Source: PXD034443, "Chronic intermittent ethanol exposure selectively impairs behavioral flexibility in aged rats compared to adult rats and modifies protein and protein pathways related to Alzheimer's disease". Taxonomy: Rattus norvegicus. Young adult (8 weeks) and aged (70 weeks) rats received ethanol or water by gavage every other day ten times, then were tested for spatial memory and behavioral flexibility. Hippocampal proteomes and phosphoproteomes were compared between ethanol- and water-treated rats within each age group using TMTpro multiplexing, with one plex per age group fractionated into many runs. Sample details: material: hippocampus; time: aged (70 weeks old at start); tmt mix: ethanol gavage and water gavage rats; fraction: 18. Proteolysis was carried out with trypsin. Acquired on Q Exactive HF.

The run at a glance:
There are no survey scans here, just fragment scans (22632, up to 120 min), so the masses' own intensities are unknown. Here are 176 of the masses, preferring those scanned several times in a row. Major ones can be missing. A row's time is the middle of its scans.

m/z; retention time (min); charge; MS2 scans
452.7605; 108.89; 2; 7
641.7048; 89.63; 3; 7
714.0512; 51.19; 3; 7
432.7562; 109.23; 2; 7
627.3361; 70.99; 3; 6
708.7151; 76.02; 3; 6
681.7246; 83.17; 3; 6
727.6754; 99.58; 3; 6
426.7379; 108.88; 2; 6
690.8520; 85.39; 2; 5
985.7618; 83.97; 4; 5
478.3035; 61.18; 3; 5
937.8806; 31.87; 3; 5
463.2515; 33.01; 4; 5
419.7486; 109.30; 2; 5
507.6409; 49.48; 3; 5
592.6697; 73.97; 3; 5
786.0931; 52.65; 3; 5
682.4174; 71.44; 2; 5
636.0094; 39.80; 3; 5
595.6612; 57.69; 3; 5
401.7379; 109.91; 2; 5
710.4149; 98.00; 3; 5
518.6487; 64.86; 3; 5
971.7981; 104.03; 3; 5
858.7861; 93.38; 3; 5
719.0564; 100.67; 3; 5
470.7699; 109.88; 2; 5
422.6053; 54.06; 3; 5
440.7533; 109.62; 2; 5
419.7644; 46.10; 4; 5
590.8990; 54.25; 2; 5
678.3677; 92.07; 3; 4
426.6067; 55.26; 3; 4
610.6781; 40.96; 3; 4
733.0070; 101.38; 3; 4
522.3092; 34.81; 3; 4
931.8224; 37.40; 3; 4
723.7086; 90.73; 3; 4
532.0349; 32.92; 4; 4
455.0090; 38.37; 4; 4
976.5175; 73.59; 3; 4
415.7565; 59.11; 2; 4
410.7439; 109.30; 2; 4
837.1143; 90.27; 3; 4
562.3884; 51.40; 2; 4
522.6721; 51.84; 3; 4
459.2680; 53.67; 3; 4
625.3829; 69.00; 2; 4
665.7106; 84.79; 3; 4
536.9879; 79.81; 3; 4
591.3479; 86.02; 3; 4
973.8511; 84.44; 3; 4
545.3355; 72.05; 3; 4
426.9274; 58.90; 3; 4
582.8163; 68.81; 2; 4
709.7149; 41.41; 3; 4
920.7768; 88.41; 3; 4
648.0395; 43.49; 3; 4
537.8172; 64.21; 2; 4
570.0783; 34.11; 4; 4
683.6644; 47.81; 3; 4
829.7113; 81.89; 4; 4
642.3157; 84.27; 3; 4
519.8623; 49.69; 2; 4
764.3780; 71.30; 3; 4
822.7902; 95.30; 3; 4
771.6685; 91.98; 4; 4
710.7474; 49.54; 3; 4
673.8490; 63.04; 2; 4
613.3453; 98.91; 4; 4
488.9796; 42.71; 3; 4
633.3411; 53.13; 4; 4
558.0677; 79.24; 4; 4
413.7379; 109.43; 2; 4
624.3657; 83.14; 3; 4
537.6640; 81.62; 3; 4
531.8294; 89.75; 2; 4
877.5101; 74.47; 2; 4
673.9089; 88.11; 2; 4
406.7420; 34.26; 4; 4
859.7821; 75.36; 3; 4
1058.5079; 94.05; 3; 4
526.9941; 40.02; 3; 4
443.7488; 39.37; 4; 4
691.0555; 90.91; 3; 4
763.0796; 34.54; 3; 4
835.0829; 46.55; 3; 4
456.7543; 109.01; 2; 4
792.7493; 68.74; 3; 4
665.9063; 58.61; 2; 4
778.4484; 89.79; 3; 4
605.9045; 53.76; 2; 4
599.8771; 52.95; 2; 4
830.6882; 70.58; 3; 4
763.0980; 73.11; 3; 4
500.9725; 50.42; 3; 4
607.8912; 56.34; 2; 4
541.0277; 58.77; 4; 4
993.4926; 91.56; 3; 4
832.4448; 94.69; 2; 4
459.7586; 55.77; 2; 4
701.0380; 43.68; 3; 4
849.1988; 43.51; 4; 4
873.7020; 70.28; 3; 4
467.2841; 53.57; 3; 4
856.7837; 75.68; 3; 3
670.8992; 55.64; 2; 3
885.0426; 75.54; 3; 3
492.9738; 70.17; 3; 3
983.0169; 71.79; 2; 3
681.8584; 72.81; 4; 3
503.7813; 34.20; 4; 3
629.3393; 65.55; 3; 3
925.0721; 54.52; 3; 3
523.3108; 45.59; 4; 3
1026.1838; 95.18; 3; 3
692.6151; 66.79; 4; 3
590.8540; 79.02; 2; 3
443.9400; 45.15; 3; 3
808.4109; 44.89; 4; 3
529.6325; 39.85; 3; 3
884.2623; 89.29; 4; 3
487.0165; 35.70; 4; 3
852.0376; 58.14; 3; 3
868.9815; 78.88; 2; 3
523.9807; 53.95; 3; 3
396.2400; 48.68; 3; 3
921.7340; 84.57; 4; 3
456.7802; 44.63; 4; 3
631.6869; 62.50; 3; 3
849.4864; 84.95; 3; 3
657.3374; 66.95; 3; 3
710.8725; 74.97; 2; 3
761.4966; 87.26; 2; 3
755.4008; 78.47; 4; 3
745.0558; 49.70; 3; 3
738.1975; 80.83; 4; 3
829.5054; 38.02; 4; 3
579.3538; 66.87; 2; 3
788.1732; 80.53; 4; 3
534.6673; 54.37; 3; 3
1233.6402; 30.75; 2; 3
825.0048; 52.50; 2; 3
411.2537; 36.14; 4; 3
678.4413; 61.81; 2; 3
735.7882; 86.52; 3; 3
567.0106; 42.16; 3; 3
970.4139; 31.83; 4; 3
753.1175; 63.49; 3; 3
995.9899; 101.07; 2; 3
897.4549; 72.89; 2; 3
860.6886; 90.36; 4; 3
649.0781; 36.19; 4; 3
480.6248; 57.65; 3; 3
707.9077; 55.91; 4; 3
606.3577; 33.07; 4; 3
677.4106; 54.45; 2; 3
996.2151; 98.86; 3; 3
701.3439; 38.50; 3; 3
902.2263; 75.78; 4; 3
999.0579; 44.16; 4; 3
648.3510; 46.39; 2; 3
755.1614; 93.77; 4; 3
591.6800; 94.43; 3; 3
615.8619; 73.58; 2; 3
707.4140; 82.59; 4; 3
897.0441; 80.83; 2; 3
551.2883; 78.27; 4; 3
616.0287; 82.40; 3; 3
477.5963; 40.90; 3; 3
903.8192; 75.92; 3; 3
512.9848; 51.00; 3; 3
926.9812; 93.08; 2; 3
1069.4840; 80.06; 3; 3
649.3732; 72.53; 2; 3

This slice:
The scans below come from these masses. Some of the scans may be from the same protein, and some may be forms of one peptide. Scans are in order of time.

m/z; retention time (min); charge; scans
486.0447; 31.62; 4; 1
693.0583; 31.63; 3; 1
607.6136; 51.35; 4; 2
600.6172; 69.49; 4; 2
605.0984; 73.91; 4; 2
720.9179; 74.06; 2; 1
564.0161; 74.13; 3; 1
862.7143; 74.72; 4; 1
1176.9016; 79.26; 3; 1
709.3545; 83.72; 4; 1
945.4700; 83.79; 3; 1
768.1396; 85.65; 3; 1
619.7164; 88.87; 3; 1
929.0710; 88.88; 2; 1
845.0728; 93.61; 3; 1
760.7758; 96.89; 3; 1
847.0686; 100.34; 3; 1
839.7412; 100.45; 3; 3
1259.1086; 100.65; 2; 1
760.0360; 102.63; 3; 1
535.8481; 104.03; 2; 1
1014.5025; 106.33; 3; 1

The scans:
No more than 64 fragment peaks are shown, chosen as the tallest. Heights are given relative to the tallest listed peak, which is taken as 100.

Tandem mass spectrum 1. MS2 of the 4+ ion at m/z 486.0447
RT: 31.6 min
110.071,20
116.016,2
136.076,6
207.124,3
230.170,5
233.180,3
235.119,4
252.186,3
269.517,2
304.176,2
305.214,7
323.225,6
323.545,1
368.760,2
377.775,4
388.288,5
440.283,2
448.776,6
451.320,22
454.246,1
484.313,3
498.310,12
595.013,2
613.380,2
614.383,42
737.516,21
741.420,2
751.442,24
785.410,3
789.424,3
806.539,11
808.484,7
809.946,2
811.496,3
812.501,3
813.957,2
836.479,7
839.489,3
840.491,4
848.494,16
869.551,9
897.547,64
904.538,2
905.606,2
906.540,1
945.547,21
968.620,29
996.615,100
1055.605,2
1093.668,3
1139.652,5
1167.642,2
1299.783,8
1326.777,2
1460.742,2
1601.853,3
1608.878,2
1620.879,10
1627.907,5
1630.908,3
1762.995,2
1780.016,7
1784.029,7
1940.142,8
Fragment matches: 451.32 is y1 | 614.38 is y2 | 751.44 is y3 | 848.49 is y4 | 945.55 is y5 | 737.52 is b1 | 897.55 is b2 | 996.62 is b3 | 1093.67 is b4 | 869.55 is a2 | 968.62 is a3 | 207.12 is internal-PH-CO | 235.12 is internal-PH | 110.07 is immonium H | 136.08 is immonium Y | 305.21 is whole tag
Call: [+304.2071]-K[+304.2071]C[+57.0215]VPPHYK[+304.2071]
Confidence: 0.99
From: Mitochondrial import inner membrane translocase subunit Tim10 (Timm10, P62074)

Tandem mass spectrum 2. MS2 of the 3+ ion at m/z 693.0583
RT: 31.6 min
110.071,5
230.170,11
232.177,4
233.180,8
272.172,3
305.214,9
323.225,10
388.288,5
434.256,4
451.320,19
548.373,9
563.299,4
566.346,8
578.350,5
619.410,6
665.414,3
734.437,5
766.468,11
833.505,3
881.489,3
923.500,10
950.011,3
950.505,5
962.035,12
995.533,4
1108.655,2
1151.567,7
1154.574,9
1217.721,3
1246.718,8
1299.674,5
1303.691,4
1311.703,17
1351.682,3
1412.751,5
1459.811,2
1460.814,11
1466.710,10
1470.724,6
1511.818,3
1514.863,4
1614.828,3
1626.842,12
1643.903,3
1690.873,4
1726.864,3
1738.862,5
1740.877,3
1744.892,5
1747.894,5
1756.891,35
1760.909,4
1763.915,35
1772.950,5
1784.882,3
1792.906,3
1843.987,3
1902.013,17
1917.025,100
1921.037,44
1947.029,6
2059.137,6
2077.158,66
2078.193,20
Fragment matches: 451.32 is y1 | 566.35 is y2 | 665.41 is y3 | 766.47 is y4 | 881.49 is y5 | 995.53 is y6 | 1514.86 is y8 | 1643.90 is y9 | 434.26 is b1 | 563.30 is b2 | 1311.70 is b6 | 1412.75 is b7 | 1511.82 is b8 | 1626.84 is b9 | 2077.16 is prec | 305.21 is whole tag
Call: [+304.2071]-EESK[+304.2071]NDTVDK[+304.2071]
Confidence: 0.99
From: Ral GTPase-activating protein subunit alpha-1 (Ralgapa1, O55007)

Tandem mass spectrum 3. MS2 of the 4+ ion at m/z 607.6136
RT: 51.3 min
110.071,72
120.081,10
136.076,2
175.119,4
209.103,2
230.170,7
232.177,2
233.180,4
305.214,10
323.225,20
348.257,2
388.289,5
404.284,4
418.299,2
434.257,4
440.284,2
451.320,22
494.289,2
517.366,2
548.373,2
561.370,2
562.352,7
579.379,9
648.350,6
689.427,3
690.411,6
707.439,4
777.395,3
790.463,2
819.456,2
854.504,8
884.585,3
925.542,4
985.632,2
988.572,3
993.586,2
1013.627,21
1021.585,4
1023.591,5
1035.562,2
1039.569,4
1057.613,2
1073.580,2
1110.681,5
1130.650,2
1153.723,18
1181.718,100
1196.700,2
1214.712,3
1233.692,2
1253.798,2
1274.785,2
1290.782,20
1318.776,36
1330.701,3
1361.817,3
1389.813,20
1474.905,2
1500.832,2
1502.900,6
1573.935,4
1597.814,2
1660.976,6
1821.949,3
Fragment matches: 451.32 is y1 | 579.38 is y2 | 707.44 is y3 | 854.50 is y4 | 925.54 is y5 | 884.59 is b2 | 1013.63 is b3 | 1110.68 is b4 | 1181.72 is b5 | 1318.78 is b6 | 1389.81 is b7 | 1502.90 is b8 | 1573.94 is b9 | 561.37 is y2-H2O | 562.35 is y2-NH3 | 689.43 is y3-H2O | 690.41 is y3-NH3 | 985.63 is a3 | 1153.72 is a5 | 1290.78 is a6 | 1361.82 is a7 | 1474.91 is a8 | 209.10 is internal-AH | 110.07 is immonium H | 120.08 is immonium F | 305.21 is whole tag
Call: [+304.2071]-FK[+304.2071]EPAHALAFQQK[+304.2071]
Confidence: 0.99
From: RNA-binding protein 33 (Rbm33, D3ZTA8)

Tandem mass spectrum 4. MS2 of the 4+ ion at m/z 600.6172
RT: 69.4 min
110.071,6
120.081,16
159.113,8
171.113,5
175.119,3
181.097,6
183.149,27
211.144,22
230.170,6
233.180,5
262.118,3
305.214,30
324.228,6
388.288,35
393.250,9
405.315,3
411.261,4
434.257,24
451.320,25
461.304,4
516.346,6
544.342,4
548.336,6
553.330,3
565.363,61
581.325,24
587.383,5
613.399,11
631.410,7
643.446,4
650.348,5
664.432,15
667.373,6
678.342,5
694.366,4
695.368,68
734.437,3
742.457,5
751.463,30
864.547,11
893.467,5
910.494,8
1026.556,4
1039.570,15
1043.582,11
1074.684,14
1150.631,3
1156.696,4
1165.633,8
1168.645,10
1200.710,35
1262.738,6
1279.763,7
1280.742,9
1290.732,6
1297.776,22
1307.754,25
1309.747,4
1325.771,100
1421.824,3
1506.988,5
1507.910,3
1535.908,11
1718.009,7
Fragment matches: 451.32 is y1 | 565.36 is y2 | 664.43 is y3 | 751.46 is y4 | 864.55 is y5 | 1074.68 is y7 | 1506.99 is y8 | 434.26 is b1 | 581.33 is b2 | 695.37 is b3 | 893.47 is b5 | 1325.77 is b6 | 1535.91 is b8 | 548.34 is y2-NH3 | 734.44 is y4-NH3 | 678.34 is b3-NH3 | 1307.75 is b6-H2O | 1718.01 is b10-H2O | 553.33 is a2 | 667.37 is a3 | 1297.78 is a6 | 1507.91 is a8 | 183.15 is internal-PL-CO | 211.14 is internal-PL | 262.12 is internal-FN | 324.23 is internal-PLL | 411.26 is internal-PLLS | 613.40 is internal-PTK[+304.2071]-H2O | 631.41 is internal-PTK[+304.2071] | 643.45 is internal-K[+304.2071]PL | 120.08 is immonium F | 305.21 is whole tag
Call: [+304.2071]-EFNPTK[+304.2071]PLLSVNK[+304.2071]
Confidence: 0.99
From: Ataxin 2-like (Atxn2l, A0A0G2JYE0)

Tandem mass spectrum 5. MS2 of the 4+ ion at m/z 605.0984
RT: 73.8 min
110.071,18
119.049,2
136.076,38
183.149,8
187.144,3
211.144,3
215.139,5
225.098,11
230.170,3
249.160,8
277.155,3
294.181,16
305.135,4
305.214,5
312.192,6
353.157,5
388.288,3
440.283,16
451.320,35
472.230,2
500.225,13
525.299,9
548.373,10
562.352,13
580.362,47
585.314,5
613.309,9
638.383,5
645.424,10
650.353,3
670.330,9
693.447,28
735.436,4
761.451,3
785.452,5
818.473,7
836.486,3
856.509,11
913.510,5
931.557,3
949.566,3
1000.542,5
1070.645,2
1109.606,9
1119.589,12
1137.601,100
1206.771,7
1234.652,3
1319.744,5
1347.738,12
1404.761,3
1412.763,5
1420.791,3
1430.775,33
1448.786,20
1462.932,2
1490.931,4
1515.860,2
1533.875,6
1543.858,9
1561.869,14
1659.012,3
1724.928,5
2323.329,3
Fragment matches: 451.32 is y1 | 580.36 is y2 | 693.45 is y3 | 856.51 is y4 | 1070.65 is y6 | 1137.60 is b7 | 1234.65 is b8 | 1347.74 is b9 | 1448.79 is b10 | 1561.87 is b11 | 1724.93 is b12 | 562.35 is y2-H2O | 1119.59 is b7-H2O | 1430.78 is b10-H2O | 1543.86 is b11-H2O | 1109.61 is a7 | 1319.74 is a9 | 1420.79 is a10 | 1533.88 is a11 | 183.15 is internal-PI-CO | 187.14 is internal-IT-CO | 211.14 is internal-PI | 215.14 is internal-IT | 249.16 is internal-LY-CO | 277.16 is internal-LY | 294.18 is internal-PIT-H2O | 312.19 is internal-PIT | 110.07 is immonium H | 136.08 is immonium Y | 305.21 is whole tag
Call: [+304.2071]-HSQFIGYPITLYLEK[+304.2071]
Confidence: 0.99
From: Heat shock protein HSP 90-beta (Hsp90ab1, P34058)

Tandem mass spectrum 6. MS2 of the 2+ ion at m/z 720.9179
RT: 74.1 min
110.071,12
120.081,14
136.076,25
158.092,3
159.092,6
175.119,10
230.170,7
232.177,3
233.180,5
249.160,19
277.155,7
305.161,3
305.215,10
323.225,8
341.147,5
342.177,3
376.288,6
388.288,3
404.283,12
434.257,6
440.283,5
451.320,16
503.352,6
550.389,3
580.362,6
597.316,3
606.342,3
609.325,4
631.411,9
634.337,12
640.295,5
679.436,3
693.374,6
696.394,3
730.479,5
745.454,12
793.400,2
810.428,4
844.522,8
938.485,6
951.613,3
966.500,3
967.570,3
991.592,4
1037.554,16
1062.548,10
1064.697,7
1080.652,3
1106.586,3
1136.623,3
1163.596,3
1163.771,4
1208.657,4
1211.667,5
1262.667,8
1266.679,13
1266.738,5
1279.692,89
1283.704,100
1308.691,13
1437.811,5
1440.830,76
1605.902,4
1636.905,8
Fragment matches: 175.12 is y1 | 597.32 is y4 | 810.43 is y6 | 938.49 is y7 | 1037.55 is y8 | 404.28 is b1 | 503.35 is b2 | 631.41 is b3 | 745.45 is b4 | 844.52 is b5 | 991.59 is b6 | 158.09 is y1-NH3 | 305.16 is y2-NH3 | 793.40 is y6-NH3 | 376.29 is a1 | 1440.83 is prec | 120.08 is immonium F | 305.22 is whole tag
Call: [+304.2071]-VVQNVFQFR
Confidence: 0.99
From: Dimethyladenosine transferase 1, mitochondrial (Tfb1m, Q811P6)

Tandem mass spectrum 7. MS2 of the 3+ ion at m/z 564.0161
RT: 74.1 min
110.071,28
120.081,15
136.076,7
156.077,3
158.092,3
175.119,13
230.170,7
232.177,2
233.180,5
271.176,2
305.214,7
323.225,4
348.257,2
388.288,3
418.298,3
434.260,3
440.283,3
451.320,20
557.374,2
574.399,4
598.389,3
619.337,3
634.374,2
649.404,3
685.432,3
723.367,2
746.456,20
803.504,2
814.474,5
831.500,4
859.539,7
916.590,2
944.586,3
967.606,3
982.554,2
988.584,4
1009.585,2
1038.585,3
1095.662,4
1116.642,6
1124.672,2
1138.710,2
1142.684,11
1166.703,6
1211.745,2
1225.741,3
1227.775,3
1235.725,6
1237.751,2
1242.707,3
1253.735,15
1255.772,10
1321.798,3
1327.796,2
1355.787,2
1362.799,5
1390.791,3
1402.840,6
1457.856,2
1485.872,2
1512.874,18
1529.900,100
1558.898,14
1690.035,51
Fragment matches: 175.12 is y1 | 649.40 is y5 | 746.46 is y6 | 859.54 is y7 | 988.58 is y8 | 1116.64 is y9 | 418.30 is b1 | 574.40 is b2 | 831.50 is b4 | 944.59 is b5 | 1142.68 is b7 | 1255.77 is b8 | 1402.84 is b9 | 158.09 is y1-NH3 | 271.18 is y2-NH3 | 557.37 is b2-NH3 | 685.43 is b3-NH3 | 814.47 is b4-NH3 | 1124.67 is b7-H2O | 1237.75 is b8-H2O | 803.50 is a4 | 916.59 is a5 | 1227.78 is a8 | 1690.04 is prec | 120.08 is immonium F | 305.21 is whole tag
Call: [+304.2071]-LRQELPTLFLR
Confidence: 0.99
From: Uncharacterized protein C6orf136 homolog (Q6MG12)

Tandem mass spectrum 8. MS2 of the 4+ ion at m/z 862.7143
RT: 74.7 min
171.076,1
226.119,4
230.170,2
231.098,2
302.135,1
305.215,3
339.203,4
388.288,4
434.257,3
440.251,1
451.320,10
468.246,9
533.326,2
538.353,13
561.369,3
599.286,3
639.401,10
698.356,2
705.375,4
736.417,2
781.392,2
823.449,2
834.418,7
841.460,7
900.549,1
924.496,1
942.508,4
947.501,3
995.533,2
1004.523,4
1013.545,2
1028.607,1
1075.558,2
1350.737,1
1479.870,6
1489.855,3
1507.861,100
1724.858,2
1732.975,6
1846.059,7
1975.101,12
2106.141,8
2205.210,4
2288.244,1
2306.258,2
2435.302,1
Fragment matches: 451.32 is y1 | 538.35 is y2 | 639.40 is y3 | 841.46 is y5 | 942.51 is y6 | 1013.55 is y7 | 434.26 is b1 | 533.33 is b2 | 705.38 is b4 | 834.42 is b5 | 947.50 is b6 | 1004.52 is b7 | 1075.56 is b8 | 1507.86 is b9 | 1732.98 is b11 | 1846.06 is b12 | 1975.10 is b13 | 2106.14 is b14 | 2205.21 is b15 | 2306.26 is b16 | 2435.30 is b17 | 736.42 is y4-H2O | 823.45 is y5-H2O | 924.50 is y6-H2O | 995.53 is y7-H2O | 1489.86 is b9-H2O | 2288.24 is b16-H2O | 1479.87 is a9 | 226.12 is internal-PQ | 231.10 is internal-TE | 302.14 is internal-TEA | 339.20 is internal-PQL | 468.25 is internal-PQLE | 561.37 is internal-GAK[+304.2071] | 599.29 is internal-PQLEM | 698.36 is internal-PQLEMV | 305.22 is whole tag
Call: [+304.2071]-EVGDELGAK[+304.2071]PQLEMVTEATSDTSK[+304.2071]
Confidence: 0.99
From: Lon protease homolog, mitochondrial (Lonp1, Q924S5)

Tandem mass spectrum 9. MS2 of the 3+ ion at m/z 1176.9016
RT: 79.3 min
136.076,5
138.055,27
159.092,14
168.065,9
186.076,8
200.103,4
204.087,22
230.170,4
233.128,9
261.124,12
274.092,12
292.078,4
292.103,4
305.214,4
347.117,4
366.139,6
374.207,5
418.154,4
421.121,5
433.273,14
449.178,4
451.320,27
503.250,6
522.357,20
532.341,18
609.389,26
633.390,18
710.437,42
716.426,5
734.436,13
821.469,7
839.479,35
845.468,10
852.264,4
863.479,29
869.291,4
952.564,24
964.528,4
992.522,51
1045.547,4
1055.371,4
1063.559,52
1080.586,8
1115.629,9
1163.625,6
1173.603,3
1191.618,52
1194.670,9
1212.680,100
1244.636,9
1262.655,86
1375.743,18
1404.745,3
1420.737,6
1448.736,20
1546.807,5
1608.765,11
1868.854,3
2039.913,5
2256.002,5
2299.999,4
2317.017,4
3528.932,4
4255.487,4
Fragment matches: 451.32 is y1 | 522.36 is y2 | 609.39 is y3 | 710.44 is y4 | 839.48 is y5 | 952.56 is y6 | 1115.63 is y7 | 1212.68 is y8 | 1375.74 is y9 | 1546.81 is y11 | 433.27 is b1 | 532.34 is b2 | 633.39 is b3 | 734.44 is b4 | 863.48 is b5 | 992.52 is b6 | 1063.56 is b7 | 1191.62 is b8 | 1262.66 is b9 | 1448.74 is b10 | 1608.77 is b11 | 1868.85 is b13 | 2039.91 is b15 | 2317.02 is b17 | 821.47 is y5-H2O | 1194.67 is y8-H2O | 716.43 is b4-H2O | 845.47 is b5-H2O | 1045.55 is b7-H2O | 1173.60 is b8-H2O | 1244.64 is b9-H2O | 2300.00 is b17-NH3 | 964.53 is a6 | 1163.63 is a8 | 1420.74 is a10 | 200.10 is internal-AQ | 233.13 is internal-YP-CO | 261.12 is internal-YP | 292.08 is internal-C[+57.0215]M | 347.12 is internal-WC[+57.0215] | 374.21 is internal-PYL | 418.15 is internal-AWC[+57.0215] | 421.12 is internal-C[+57.0215]ME | 449.18 is internal-NGNY | 503.25 is internal-PYLE | 136.08 is immonium Y | 159.09 is immonium W | 305.21 is whole tag
Call: [+304.2071]-QVTTEEAQAWC[+57.0215]MENGNYPYLETSAK[+304.2071]
Confidence: 0.99
From: small monomeric GTPase (Rab9b, D3ZP15)

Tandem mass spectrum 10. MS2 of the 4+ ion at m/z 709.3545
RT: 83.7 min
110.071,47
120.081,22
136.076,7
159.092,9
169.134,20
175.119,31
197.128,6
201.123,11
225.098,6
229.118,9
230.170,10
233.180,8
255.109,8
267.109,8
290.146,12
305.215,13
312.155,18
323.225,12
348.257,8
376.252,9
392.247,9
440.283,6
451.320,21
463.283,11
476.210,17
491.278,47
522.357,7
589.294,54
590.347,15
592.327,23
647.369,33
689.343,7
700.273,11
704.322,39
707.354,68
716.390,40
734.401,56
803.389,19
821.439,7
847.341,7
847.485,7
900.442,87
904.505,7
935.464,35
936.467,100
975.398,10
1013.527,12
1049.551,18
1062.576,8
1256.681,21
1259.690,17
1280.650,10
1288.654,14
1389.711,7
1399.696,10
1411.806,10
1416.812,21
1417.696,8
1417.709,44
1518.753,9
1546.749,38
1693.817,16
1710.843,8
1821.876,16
Fragment matches: 175.12 is y1 | 290.15 is y2 | 476.21 is y4 | 589.29 is y5 | 704.32 is y6 | 803.39 is y7 | 900.44 is y8 | 1013.53 is y9 | 1288.65 is y11 | 1417.70 is y12 | 376.25 is b1 | 491.28 is b2 | 590.35 is b3 | 647.37 is b4 | 734.40 is b5 | 847.49 is b6 | 904.51 is b7 | 1062.58 is b9 | 1280.65 is b11 | 1417.71 is b12 | 1546.75 is b13 | 1693.82 is b14 | 1821.88 is b15 | 716.39 is b5-H2O | 1399.70 is b12-H2O | 348.26 is a1 | 463.28 is a2 | 1389.71 is a12 | 1518.75 is a13 | 169.13 is internal-PV-CO | 197.13 is internal-PV | 201.12 is internal-SI | 225.10 is internal-SH | 229.12 is internal-DI | 267.11 is internal-HE | 312.16 is internal-PVD | 110.07 is immonium H | 120.08 is immonium F | 305.22 is whole tag
Call: [+304.2071]-ADVGSIGGTMSHEFQLPVDIGEDR
Confidence: 0.99
From: Probable proline--tRNA ligase, mitochondrial (Pars2, Q5M7W7)

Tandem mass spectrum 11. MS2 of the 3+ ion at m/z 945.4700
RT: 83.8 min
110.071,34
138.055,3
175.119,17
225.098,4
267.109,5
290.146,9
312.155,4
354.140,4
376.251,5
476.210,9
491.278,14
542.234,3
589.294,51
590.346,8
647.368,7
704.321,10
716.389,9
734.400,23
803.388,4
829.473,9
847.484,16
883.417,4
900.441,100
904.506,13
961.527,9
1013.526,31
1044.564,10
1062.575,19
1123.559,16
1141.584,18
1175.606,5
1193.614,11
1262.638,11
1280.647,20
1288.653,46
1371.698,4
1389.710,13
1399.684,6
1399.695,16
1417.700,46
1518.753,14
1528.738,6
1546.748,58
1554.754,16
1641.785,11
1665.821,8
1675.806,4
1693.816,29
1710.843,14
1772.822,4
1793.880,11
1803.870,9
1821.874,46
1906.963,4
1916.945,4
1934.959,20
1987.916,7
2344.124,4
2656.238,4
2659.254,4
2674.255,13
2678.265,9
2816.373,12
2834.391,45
The same neutral mass as scan 10, in a different charge state and at about the same time. The peaks in common include scan 10's y2, y4, y5, y6, y7, y8, y9 and y11.
Fragment matches: 175.12 is y1 | 290.15 is y2 | 476.21 is y4 | 589.29 is y5 | 704.32 is y6 | 803.39 is y7 | 900.44 is y8 | 1013.53 is y9 | 1141.58 is y10 | 1288.65 is y11 | 1554.75 is y13 | 1641.79 is y14 | 1772.82 is y15 | 1987.92 is y18 | 2344.12 is y22 | 376.25 is b1 | 491.28 is b2 | 590.35 is b3 | 647.37 is b4 | 734.40 is b5 | 847.48 is b6 | 904.51 is b7 | 961.53 is b8 | 1062.58 is b9 | 1193.61 is b10 | 1280.65 is b11 | 1417.70 is b12 | 1546.75 is b13 | 1693.82 is b14 | 1821.87 is b15 | 1934.96 is b16 | 1123.56 is b19^2+ | 883.42 is y8-NH3 | 1399.68 is y12-H2O | 716.39 is b5-H2O | 829.47 is b6-H2O | 1044.56 is b9-H2O | 1175.61 is b10-H2O | 1262.64 is b11-H2O | 1399.70 is b12-H2O | 1528.74 is b13-H2O | 1675.81 is b14-H2O | 1803.87 is b15-H2O | 1916.95 is b16-H2O | 1389.71 is a12 | 1518.75 is a13 | 1665.82 is a14 | 1793.88 is a15 | 1906.96 is a16 | 2834.39 is prec | 225.10 is internal-SH | 267.11 is internal-HE | 312.16 is internal-PVD | 354.14 is internal-SHE | 542.23 is internal-HEFQ | 110.07 is immonium H
Call: [+304.2071]-ADVGSIGGTMSHEFQLPVDIGEDR
Confidence: 0.99
From: Probable proline--tRNA ligase, mitochondrial (Pars2, Q5M7W7)

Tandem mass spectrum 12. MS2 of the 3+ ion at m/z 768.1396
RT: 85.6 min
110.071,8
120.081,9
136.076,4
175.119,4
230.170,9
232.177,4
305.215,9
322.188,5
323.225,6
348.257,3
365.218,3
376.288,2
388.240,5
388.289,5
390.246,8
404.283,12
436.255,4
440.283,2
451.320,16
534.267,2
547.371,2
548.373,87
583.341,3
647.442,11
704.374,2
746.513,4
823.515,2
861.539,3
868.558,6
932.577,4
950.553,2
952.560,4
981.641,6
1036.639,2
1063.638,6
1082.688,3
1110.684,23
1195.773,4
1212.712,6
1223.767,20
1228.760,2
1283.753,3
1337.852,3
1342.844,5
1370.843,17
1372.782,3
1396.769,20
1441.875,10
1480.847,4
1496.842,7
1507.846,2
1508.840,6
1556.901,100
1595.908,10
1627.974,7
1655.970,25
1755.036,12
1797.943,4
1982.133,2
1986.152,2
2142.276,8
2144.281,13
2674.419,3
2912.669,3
Fragment matches: 451.32 is y1 | 548.37 is y2 | 647.44 is y3 | 746.51 is y4 | 861.54 is y5 | 932.58 is y6 | 436.26 is b1 | 868.56 is b2 | 981.64 is b3 | 1110.68 is b4 | 1223.77 is b5 | 1370.84 is b6 | 1441.88 is b7 | 1556.90 is b8 | 1655.97 is b9 | 1755.04 is b10 | 1082.69 is a4 | 1195.77 is a5 | 1342.84 is a6 | 1627.97 is a9 | 120.08 is immonium F | 305.22 is whole tag
Call: [+304.2071]-MK[+304.2071]IELFADVVPK[+304.2071]
Confidence: 0.99
From: Peptidyl-prolyl cis-trans isomerase (Ppih, A6JZN2)

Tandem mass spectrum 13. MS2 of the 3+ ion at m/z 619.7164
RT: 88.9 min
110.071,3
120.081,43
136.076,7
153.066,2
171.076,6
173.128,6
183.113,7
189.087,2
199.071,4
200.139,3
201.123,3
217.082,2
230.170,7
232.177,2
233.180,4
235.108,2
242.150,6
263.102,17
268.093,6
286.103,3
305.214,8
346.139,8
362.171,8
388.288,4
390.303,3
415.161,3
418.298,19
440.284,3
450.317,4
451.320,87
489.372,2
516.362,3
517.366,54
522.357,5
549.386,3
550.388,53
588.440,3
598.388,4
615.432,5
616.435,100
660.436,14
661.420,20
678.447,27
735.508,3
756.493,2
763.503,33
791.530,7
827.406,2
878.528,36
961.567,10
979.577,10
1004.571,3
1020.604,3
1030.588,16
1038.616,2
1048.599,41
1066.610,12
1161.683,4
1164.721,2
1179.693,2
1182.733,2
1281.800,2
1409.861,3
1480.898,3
Fragment matches: 451.32 is y1 | 550.39 is y2 | 678.45 is y3 | 791.53 is y4 | 418.30 is b1 | 517.37 is b2 | 616.44 is b3 | 763.50 is b4 | 878.53 is b5 | 979.58 is b6 | 1066.61 is b7 | 1179.69 is b8 | 660.44 is y3-H2O | 661.42 is y3-NH3 | 961.57 is b6-H2O | 1048.60 is b7-H2O | 1161.68 is b8-H2O | 390.30 is a1 | 489.37 is a2 | 588.44 is a3 | 735.51 is a4 | 1038.62 is a7 | 171.08 is internal-TS-H2O | 173.13 is internal-SL-CO | 183.11 is internal-SL-H2O | 189.09 is internal-TS | 199.07 is internal-DT-H2O | 201.12 is internal-SL | 217.08 is internal-DT | 235.11 is internal-FD-CO | 242.15 is internal-LQ | 263.10 is internal-FD | 362.17 is internal-VFD | 120.08 is immonium F | 305.21 is whole tag
Call: [+304.2071]-LVVFDTSLQVK[+304.2071]
Confidence: 0.99
From: 5'-AMP-activated protein kinase subunit gamma-1 (Prkag1, P80385)

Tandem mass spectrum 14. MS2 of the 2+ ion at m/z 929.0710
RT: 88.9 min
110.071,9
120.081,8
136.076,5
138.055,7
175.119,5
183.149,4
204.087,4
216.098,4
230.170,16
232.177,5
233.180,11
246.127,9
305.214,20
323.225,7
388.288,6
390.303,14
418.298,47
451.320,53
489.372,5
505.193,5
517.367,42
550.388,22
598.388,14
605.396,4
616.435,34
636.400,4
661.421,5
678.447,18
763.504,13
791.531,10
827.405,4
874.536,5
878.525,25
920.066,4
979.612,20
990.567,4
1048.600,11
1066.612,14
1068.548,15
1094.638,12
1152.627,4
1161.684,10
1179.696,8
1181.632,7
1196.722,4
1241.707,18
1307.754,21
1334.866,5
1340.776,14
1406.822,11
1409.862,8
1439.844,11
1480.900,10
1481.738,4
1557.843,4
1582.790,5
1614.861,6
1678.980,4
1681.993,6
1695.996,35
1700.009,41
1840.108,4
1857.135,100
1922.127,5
Same neutral mass as scan 13, at another charge and at about the same time. Recurring here: scan 13's b4, b5, b7, b8, y1, y2, y3 and y4.
Fragment matches: 451.32 is y1 | 550.39 is y2 | 678.45 is y3 | 791.53 is y4 | 979.61 is y6 | 1094.64 is y7 | 1241.71 is y8 | 1340.78 is y9 | 1439.84 is y10 | 418.30 is b1 | 517.37 is b2 | 616.44 is b3 | 763.50 is b4 | 878.53 is b5 | 1066.61 is b7 | 1179.70 is b8 | 1307.75 is b9 | 1406.82 is b10 | 661.42 is y3-NH3 | 1048.60 is b7-H2O | 1161.68 is b8-H2O | 390.30 is a1 | 489.37 is a2 | 920.07 is prec-H2O^2+ | 1857.14 is prec | 120.08 is immonium F | 305.21 is whole tag
Call: [+304.2071]-LVVFDTSLQVK[+304.2071]
Confidence: 0.99
From: 5'-AMP-activated protein kinase subunit gamma-1 (Prkag1, P80385)

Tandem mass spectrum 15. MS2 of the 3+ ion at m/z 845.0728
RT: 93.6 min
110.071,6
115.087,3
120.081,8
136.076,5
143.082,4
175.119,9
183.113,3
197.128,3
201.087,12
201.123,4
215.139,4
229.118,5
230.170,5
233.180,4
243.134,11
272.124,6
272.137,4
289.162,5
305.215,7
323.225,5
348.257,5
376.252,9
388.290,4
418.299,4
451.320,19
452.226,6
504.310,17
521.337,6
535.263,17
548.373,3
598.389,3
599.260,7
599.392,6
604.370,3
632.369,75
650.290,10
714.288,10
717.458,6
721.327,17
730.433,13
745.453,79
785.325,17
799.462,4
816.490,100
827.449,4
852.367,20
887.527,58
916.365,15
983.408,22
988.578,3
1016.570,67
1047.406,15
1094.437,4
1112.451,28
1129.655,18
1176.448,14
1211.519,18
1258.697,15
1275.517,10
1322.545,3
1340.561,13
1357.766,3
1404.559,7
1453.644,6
Fragment matches: 175.12 is y1 | 289.16 is y2 | 452.23 is y3 | 599.26 is y4 | 714.29 is y5 | 785.33 is y6 | 916.37 is y7 | 1047.41 is y8 | 1176.45 is y9 | 1275.52 is y10 | 1404.56 is y11 | 376.25 is b1 | 504.31 is b2 | 632.37 is b3 | 745.45 is b4 | 816.49 is b5 | 887.53 is b6 | 1016.57 is b7 | 1129.66 is b8 | 1258.70 is b9 | 1357.77 is b10 | 272.14 is y2-NH3 | 535.26 is y4-CH4SO | 650.29 is y5-CH4SO | 721.33 is y6-CH4SO | 852.37 is y7-CH4SO | 983.41 is y8-CH4SO | 1112.45 is y9-CH4SO | 1211.52 is y10-CH4SO | 1340.56 is y11-CH4SO | 1453.64 is y12-CH4SO | 799.46 is b5-NH3 | 348.26 is a1 | 604.37 is a3 | 717.46 is a4 | 988.58 is a7 | 115.09 is internal-AA-CO | 143.08 is internal-AA | 201.09 is internal-AE | 201.12 is internal-EV-CO | 215.14 is internal-EL-CO | 229.12 is internal-EV | 243.13 is internal-EL | 272.12 is internal-AAE | 136.08 is immonium Y | 305.22 is whole tag
Call: [+304.2071]-AQQLAAELEVEMMADM[+15.9949]YNR
Confidence: 0.99
From: Mitochondrial import inner membrane translocase subunit Tim10 (Timm10, P62074)

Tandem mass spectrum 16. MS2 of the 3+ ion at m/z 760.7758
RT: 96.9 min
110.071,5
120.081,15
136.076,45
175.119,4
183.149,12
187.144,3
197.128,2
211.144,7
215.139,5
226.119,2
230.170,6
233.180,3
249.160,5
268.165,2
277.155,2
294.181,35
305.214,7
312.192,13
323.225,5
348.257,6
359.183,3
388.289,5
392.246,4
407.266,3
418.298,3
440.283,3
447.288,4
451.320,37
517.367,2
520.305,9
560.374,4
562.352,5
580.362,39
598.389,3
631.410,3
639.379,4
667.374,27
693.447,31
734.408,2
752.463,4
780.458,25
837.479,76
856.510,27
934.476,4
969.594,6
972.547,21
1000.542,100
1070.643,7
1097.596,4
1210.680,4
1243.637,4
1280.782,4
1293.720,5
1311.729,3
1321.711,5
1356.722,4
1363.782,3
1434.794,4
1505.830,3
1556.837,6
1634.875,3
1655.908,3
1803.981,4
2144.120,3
Against scan 5, the neutral mass is about 137.06 Da lighter. Shared peaks include scan 5's y1, y2, y3, y4 and y6. Moved by the same mass: scan 5's b7 to 1000.54 (b6 here), b8 to 1097.60 (b7 here), b9 to 1210.68 (b8 here), b10 to 1311.73 (b9 here).
Fragment matches: 451.32 is y1 | 580.36 is y2 | 693.45 is y3 | 856.51 is y4 | 969.59 is y5 | 1070.64 is y6 | 1280.78 is y8 | 392.25 is b1 | 520.31 is b2 | 667.37 is b3 | 780.46 is b4 | 837.48 is b5 | 1000.54 is b6 | 1097.60 is b7 | 1210.68 is b8 | 1311.73 is b9 | 562.35 is y2-H2O | 1293.72 is b9-H2O | 639.38 is a3 | 752.46 is a4 | 972.55 is a6 | 183.15 is internal-PI-CO | 187.14 is internal-IT-CO | 197.13 is internal-IT-H2O | 211.14 is internal-PI | 215.14 is internal-IT | 249.16 is internal-LY-CO | 277.16 is internal-LY | 294.18 is internal-PIT-H2O | 312.19 is internal-PIT | 120.08 is immonium F | 136.08 is immonium Y | 305.21 is whole tag
Call: [+304.2071]-SQFIGYPITLYLEK[+304.2071]
Confidence: 0.99
From: Heat shock protein HSP 90-beta (Hsp90ab1, P34058)

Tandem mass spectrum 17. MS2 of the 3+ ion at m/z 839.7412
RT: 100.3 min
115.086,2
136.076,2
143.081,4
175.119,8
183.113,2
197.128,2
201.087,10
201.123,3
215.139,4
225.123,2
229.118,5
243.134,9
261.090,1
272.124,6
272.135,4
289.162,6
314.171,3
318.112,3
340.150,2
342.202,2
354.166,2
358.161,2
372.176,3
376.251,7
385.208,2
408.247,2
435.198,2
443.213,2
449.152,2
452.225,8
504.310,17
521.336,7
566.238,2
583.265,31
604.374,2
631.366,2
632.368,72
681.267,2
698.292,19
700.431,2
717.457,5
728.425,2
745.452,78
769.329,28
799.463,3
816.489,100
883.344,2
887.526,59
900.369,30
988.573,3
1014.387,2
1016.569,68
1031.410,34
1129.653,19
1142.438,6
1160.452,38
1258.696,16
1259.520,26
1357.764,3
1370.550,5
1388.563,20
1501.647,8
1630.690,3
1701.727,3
Compared with scan 15, this peptide measures about 15.99 Da lighter. Recurring here: that scan's b6, b7, b8, b9, b10, y1, y2 and y3. Shifted by that mass: scan 15's y4 to 583.27, y5 to 698.29, y6 to 769.33, y7 to 900.37, y8 to 1031.41.
Fragment matches: 175.12 is y1 | 289.16 is y2 | 452.23 is y3 | 583.27 is y4 | 698.29 is y5 | 769.33 is y6 | 900.37 is y7 | 1031.41 is y8 | 1160.45 is y9 | 1259.52 is y10 | 1388.56 is y11 | 1501.65 is y12 | 1630.69 is y13 | 1701.73 is y14 | 376.25 is b1 | 504.31 is b2 | 632.37 is b3 | 745.45 is b4 | 816.49 is b5 | 887.53 is b6 | 1016.57 is b7 | 1129.65 is b8 | 1258.70 is b9 | 1357.76 is b10 | 272.14 is y2-NH3 | 435.20 is y3-NH3 | 566.24 is y4-NH3 | 681.27 is y5-NH3 | 883.34 is y7-NH3 | 1014.39 is y8-NH3 | 1142.44 is y9-H2O | 1370.55 is y11-H2O | 728.43 is b4-NH3 | 799.46 is b5-NH3 | 604.37 is a3 | 717.46 is a4 | 988.57 is a7 | 115.09 is internal-AA-CO | 143.08 is internal-AA | 201.09 is internal-AE | 201.12 is internal-EV-CO | 215.14 is internal-EL-CO | 225.12 is internal-EL-H2O | 229.12 is internal-EV | 243.13 is internal-EL | 261.09 is internal-EM | 272.12 is internal-AAE | 314.17 is internal-AEL | 318.11 is internal-MAD | 340.15 is internal-EVE-H2O | 342.20 is internal-LEV | 354.17 is internal-ELE-H2O | 358.16 is internal-EVE | 372.18 is internal-ELE | 385.21 is internal-LAAE | 443.21 is internal-AELE | 449.15 is internal-MMAD | 136.08 is immonium Y
Call: [+304.2071]-AQQLAAELEVEMMADMYNR
Confidence: 0.99
From: Mitochondrial import inner membrane translocase subunit Tim10 (Timm10, P62074)

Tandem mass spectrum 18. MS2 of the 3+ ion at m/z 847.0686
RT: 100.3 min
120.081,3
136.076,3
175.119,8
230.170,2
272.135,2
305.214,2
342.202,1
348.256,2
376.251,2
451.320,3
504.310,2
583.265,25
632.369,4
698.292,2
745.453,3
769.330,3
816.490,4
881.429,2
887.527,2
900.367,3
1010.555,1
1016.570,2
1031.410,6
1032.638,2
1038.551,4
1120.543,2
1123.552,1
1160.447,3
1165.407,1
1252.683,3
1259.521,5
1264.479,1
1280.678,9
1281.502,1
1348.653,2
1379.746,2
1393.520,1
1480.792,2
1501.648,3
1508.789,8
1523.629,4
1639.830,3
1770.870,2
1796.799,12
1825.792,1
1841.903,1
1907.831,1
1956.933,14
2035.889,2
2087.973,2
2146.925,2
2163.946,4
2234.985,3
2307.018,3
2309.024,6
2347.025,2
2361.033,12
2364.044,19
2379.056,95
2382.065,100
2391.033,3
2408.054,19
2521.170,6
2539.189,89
Compared with scan 17, the neutral mass is about 21.98 Da heavier. The peaks in common include scan 17's y4, y5, y6, y7, y8, y9, y10 and y12. Shifted by that mass: scan 17's b7 to 1038.55, b9 to 1280.68, b10 to 1379.75.
Fragment matches: 175.12 is y1 | 583.27 is y4 | 698.29 is y5 | 769.33 is y6 | 900.37 is y7 | 1031.41 is y8 | 1160.45 is y9 | 1259.52 is y10 | 1501.65 is y12 | 1907.83 is y16 | 2035.89 is y17 | 2163.95 is y18 | 376.25 is b1 | 504.31 is b2 | 632.37 is b3 | 745.45 is b4 | 816.49 is b5 | 887.53 is b6 | 1038.55 is b7 | 1280.68 is b9 | 1379.75 is b10 | 1508.79 is b11 | 1639.83 is b12 | 1770.87 is b13 | 1841.90 is b14 | 1956.93 is b15 | 2087.97 is b16 | 272.14 is y2-NH3 | 2146.93 is y18-NH3 | 348.26 is a1 | 1010.56 is a7 | 1252.68 is a9 | 1480.79 is a11 | 2539.19 is prec | 342.20 is internal-LEV | 136.08 is immonium Y | 305.21 is whole tag
Call: [+304.2071]-AQQLAAELEVEMMADMYNR + a sodium ion in place of a proton (+21.982 Da) (site open)
Confidence: 0.90
From: Mitochondrial import inner membrane translocase subunit Tim10 (Timm10, P62074)

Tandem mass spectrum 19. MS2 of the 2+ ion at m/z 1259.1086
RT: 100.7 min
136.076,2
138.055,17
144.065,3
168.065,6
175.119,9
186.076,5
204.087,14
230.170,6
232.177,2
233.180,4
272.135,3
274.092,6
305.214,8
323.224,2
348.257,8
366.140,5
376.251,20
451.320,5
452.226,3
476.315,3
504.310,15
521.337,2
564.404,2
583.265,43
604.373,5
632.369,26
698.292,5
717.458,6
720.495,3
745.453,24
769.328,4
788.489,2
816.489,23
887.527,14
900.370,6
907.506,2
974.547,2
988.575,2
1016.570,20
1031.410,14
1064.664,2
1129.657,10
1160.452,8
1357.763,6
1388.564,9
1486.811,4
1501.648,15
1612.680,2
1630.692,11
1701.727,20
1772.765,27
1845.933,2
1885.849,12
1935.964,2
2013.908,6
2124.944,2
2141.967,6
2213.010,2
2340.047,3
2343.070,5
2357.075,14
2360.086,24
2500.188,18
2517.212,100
Same neutral mass as scan 17, at another charge and at about the same time. The peaks in common include scan 17's y6, y7, y8, y9, y11, y12, y13 and y14.
Fragment matches: 175.12 is y1 | 452.23 is y3 | 583.27 is y4 | 698.29 is y5 | 769.33 is y6 | 900.37 is y7 | 1031.41 is y8 | 1160.45 is y9 | 1388.56 is y11 | 1501.65 is y12 | 1630.69 is y13 | 1701.73 is y14 | 1772.77 is y15 | 1885.85 is y16 | 2013.91 is y17 | 2141.97 is y18 | 376.25 is b1 | 504.31 is b2 | 632.37 is b3 | 745.45 is b4 | 816.49 is b5 | 887.53 is b6 | 1016.57 is b7 | 1129.66 is b8 | 1357.76 is b10 | 1486.81 is b11 | 272.14 is y2-NH3 | 1612.68 is y13-H2O | 2124.94 is y18-NH3 | 348.26 is a1 | 476.32 is a2 | 604.37 is a3 | 717.46 is a4 | 788.49 is a5 | 988.58 is a7 | 2517.21 is prec | 136.08 is immonium Y | 305.21 is whole tag
Call: [+304.2071]-AQQLAAELEVEMMADMYNR
Confidence: 0.99
From: Mitochondrial import inner membrane translocase subunit Tim10 (Timm10, P62074)

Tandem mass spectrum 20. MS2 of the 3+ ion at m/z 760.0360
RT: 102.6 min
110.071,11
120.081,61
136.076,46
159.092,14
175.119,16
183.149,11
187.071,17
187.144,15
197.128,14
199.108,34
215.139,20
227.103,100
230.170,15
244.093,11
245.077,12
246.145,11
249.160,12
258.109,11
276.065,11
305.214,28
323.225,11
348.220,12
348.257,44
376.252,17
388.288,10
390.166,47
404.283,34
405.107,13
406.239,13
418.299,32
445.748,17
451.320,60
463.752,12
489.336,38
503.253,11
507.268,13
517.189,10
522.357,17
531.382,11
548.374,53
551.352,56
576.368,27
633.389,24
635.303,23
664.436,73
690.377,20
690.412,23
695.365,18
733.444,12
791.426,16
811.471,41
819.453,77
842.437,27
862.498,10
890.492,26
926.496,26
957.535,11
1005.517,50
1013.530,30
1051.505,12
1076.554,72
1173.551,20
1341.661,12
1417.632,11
Fragment matches: 246.15 is y2 | 635.30 is y5 | 404.28 is b1 | 551.35 is b2 | 664.44 is b3 | 811.47 is b4 | 926.50 is b5 | 1013.53 is b6 | 1173.55 is b7 | 1417.63 is b9 | 862.50 is b5-CH4SO | 390.17 is internal-PEY | 405.11 is internal-C[+57.0215]DE | 503.25 is internal-IPEY | 120.08 is immonium F | 136.08 is immonium Y | 305.21 is whole tag
Call: [+304.2071]-VFIM[+15.9949]DSC[+57.0215]DELIPEYLN
Confidence: 0.99
From: Heat shock protein HSP 90-beta (Hsp90ab1, P34058)

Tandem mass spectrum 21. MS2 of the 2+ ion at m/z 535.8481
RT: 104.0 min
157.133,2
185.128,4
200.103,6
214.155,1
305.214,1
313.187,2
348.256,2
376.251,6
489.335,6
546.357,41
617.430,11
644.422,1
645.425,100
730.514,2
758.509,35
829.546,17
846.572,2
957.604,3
Fragment matches: 645.43 is y3 | 758.51 is y4 | 957.60 is y6 | 185.13 is b2 | 313.19 is b3 | 157.13 is a2 | 200.10 is internal-AQ | 305.21 is whole tag
Call: LAQIPPK[+304.2071]
Confidence: 0.95
From: Protein PALS1 (Pals1, B4F7E7)

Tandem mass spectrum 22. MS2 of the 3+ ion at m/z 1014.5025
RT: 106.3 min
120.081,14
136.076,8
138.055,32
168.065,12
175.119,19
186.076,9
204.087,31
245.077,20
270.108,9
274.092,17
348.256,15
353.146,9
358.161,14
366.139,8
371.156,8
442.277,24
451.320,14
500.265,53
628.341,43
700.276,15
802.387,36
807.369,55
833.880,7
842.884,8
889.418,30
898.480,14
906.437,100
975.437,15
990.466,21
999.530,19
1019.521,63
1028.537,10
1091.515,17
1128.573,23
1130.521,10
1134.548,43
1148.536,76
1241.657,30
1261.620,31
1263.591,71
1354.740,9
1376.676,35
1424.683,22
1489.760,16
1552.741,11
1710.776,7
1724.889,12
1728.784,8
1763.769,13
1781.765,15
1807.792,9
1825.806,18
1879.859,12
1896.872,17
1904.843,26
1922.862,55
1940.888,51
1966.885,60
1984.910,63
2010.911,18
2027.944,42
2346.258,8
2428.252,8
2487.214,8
Fragment matches: 175.12 is y1 | 802.39 is y6 | 889.42 is y7 | 990.47 is y8 | 1091.52 is y9 | 1148.54 is y10 | 1261.62 is y11 | 1424.68 is y12 | 1552.74 is y13 | 807.37 is b4 | 906.44 is b5 | 1019.52 is b6 | 1134.55 is b7 | 1263.59 is b8 | 1376.68 is b9 | 1489.76 is b10 | 1130.52 is y10-H2O | 245.08 is internal-ED | 358.16 is internal-LDE | 136.08 is immonium Y
Call: [+304.2071]-EEEDVLDELLQYLGTTSPEC[+57.0215]LQR
Confidence: 0.99
From: Ral GTPase-activating protein subunit alpha-1 (Ralgapa1, O55007)

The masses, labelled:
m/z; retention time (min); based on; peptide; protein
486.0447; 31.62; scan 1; [+304.2071]-K[+304.2071]C[+57.0215]VPPHYK[+304.2071]; Timm10
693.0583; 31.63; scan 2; [+304.2071]-EESK[+304.2071]NDTVDK[+304.2071]; Ralgapa1
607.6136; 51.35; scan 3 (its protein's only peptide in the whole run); [+304.2071]-FK[+304.2071]EPAHALAFQQK[+304.2071]; Rbm33 (rests on one peptide)
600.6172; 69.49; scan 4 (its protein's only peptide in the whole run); [+304.2071]-EFNPTK[+304.2071]PLLSVNK[+304.2071]; Atxn2l (rests on one peptide)
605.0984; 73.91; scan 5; [+304.2071]-HSQFIGYPITLYLEK[+304.2071]; Hsp90ab1
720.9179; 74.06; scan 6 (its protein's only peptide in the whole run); [+304.2071]-VVQNVFQFR; Tfb1m (rests on one peptide)
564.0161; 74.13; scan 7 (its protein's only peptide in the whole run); [+304.2071]-LRQELPTLFLR; Uncharacterized protein C6orf136 homolog (Q6MG12) (rests on one peptide)
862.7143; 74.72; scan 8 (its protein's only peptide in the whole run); [+304.2071]-EVGDELGAK[+304.2071]PQLEMVTEATSDTSK[+304.2071]; Lonp1 (rests on one peptide)
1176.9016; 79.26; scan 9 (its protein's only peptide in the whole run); [+304.2071]-QVTTEEAQAWC[+57.0215]MENGNYPYLETSAK[+304.2071]; Rab9b (rests on one peptide)
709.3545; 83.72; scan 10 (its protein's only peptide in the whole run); [+304.2071]-ADVGSIGGTMSHEFQLPVDIGEDR; Pars2 (rests on one peptide)
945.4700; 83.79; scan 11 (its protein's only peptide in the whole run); [+304.2071]-ADVGSIGGTMSHEFQLPVDIGEDR; Pars2 (rests on one peptide)
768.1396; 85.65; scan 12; [+304.2071]-MK[+304.2071]IELFADVVPK[+304.2071]; Ppih
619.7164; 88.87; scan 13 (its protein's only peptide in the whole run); [+304.2071]-LVVFDTSLQVK[+304.2071]; Prkag1 (rests on one peptide)
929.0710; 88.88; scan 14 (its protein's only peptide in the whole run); [+304.2071]-LVVFDTSLQVK[+304.2071]; Prkag1 (rests on one peptide)
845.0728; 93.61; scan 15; [+304.2071]-AQQLAAELEVEMMADM[+15.9949]YNR; Timm10
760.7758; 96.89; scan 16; [+304.2071]-SQFIGYPITLYLEK[+304.2071]; Hsp90ab1
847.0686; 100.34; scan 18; [+304.2071]-AQQLAAELEVEMMADMYNR with a sodium ion in place of a proton (+21.982 Da) (unlocalised); Timm10
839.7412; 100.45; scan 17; [+304.2071]-AQQLAAELEVEMMADMYNR; Timm10
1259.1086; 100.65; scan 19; [+304.2071]-AQQLAAELEVEMMADMYNR; Timm10
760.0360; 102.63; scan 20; [+304.2071]-VFIM[+15.9949]DSC[+57.0215]DELIPEYLN; Hsp90ab1
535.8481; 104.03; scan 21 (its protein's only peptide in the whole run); LAQIPPK[+304.2071]; Pals1 (rests on one peptide)
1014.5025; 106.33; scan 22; [+304.2071]-EEEDVLDELLQYLGTTSPEC[+57.0215]LQR; Ralgapa1

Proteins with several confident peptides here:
- Scans 1, 15, 17, 18 and 19: 2 peptides of Mitochondrial import inner membrane translocase subunit Tim10 (Timm10, P62074). These scans cover residues 6-24 and 32-39 of its 90 residues.
- Scans 2 and 22: 2 peptides of Ral GTPase-activating protein subunit alpha-1 (Ralgapa1, O55007). These scans cover residues 347-356 and 1675-1697 of its 2035 residues.
- Scans 5, 16 and 20: 3 peptides of Heat shock protein HSP 90-beta (Hsp90ab1, P34058). These scans cover residues 205-219 and 360-375 of its 724 residues.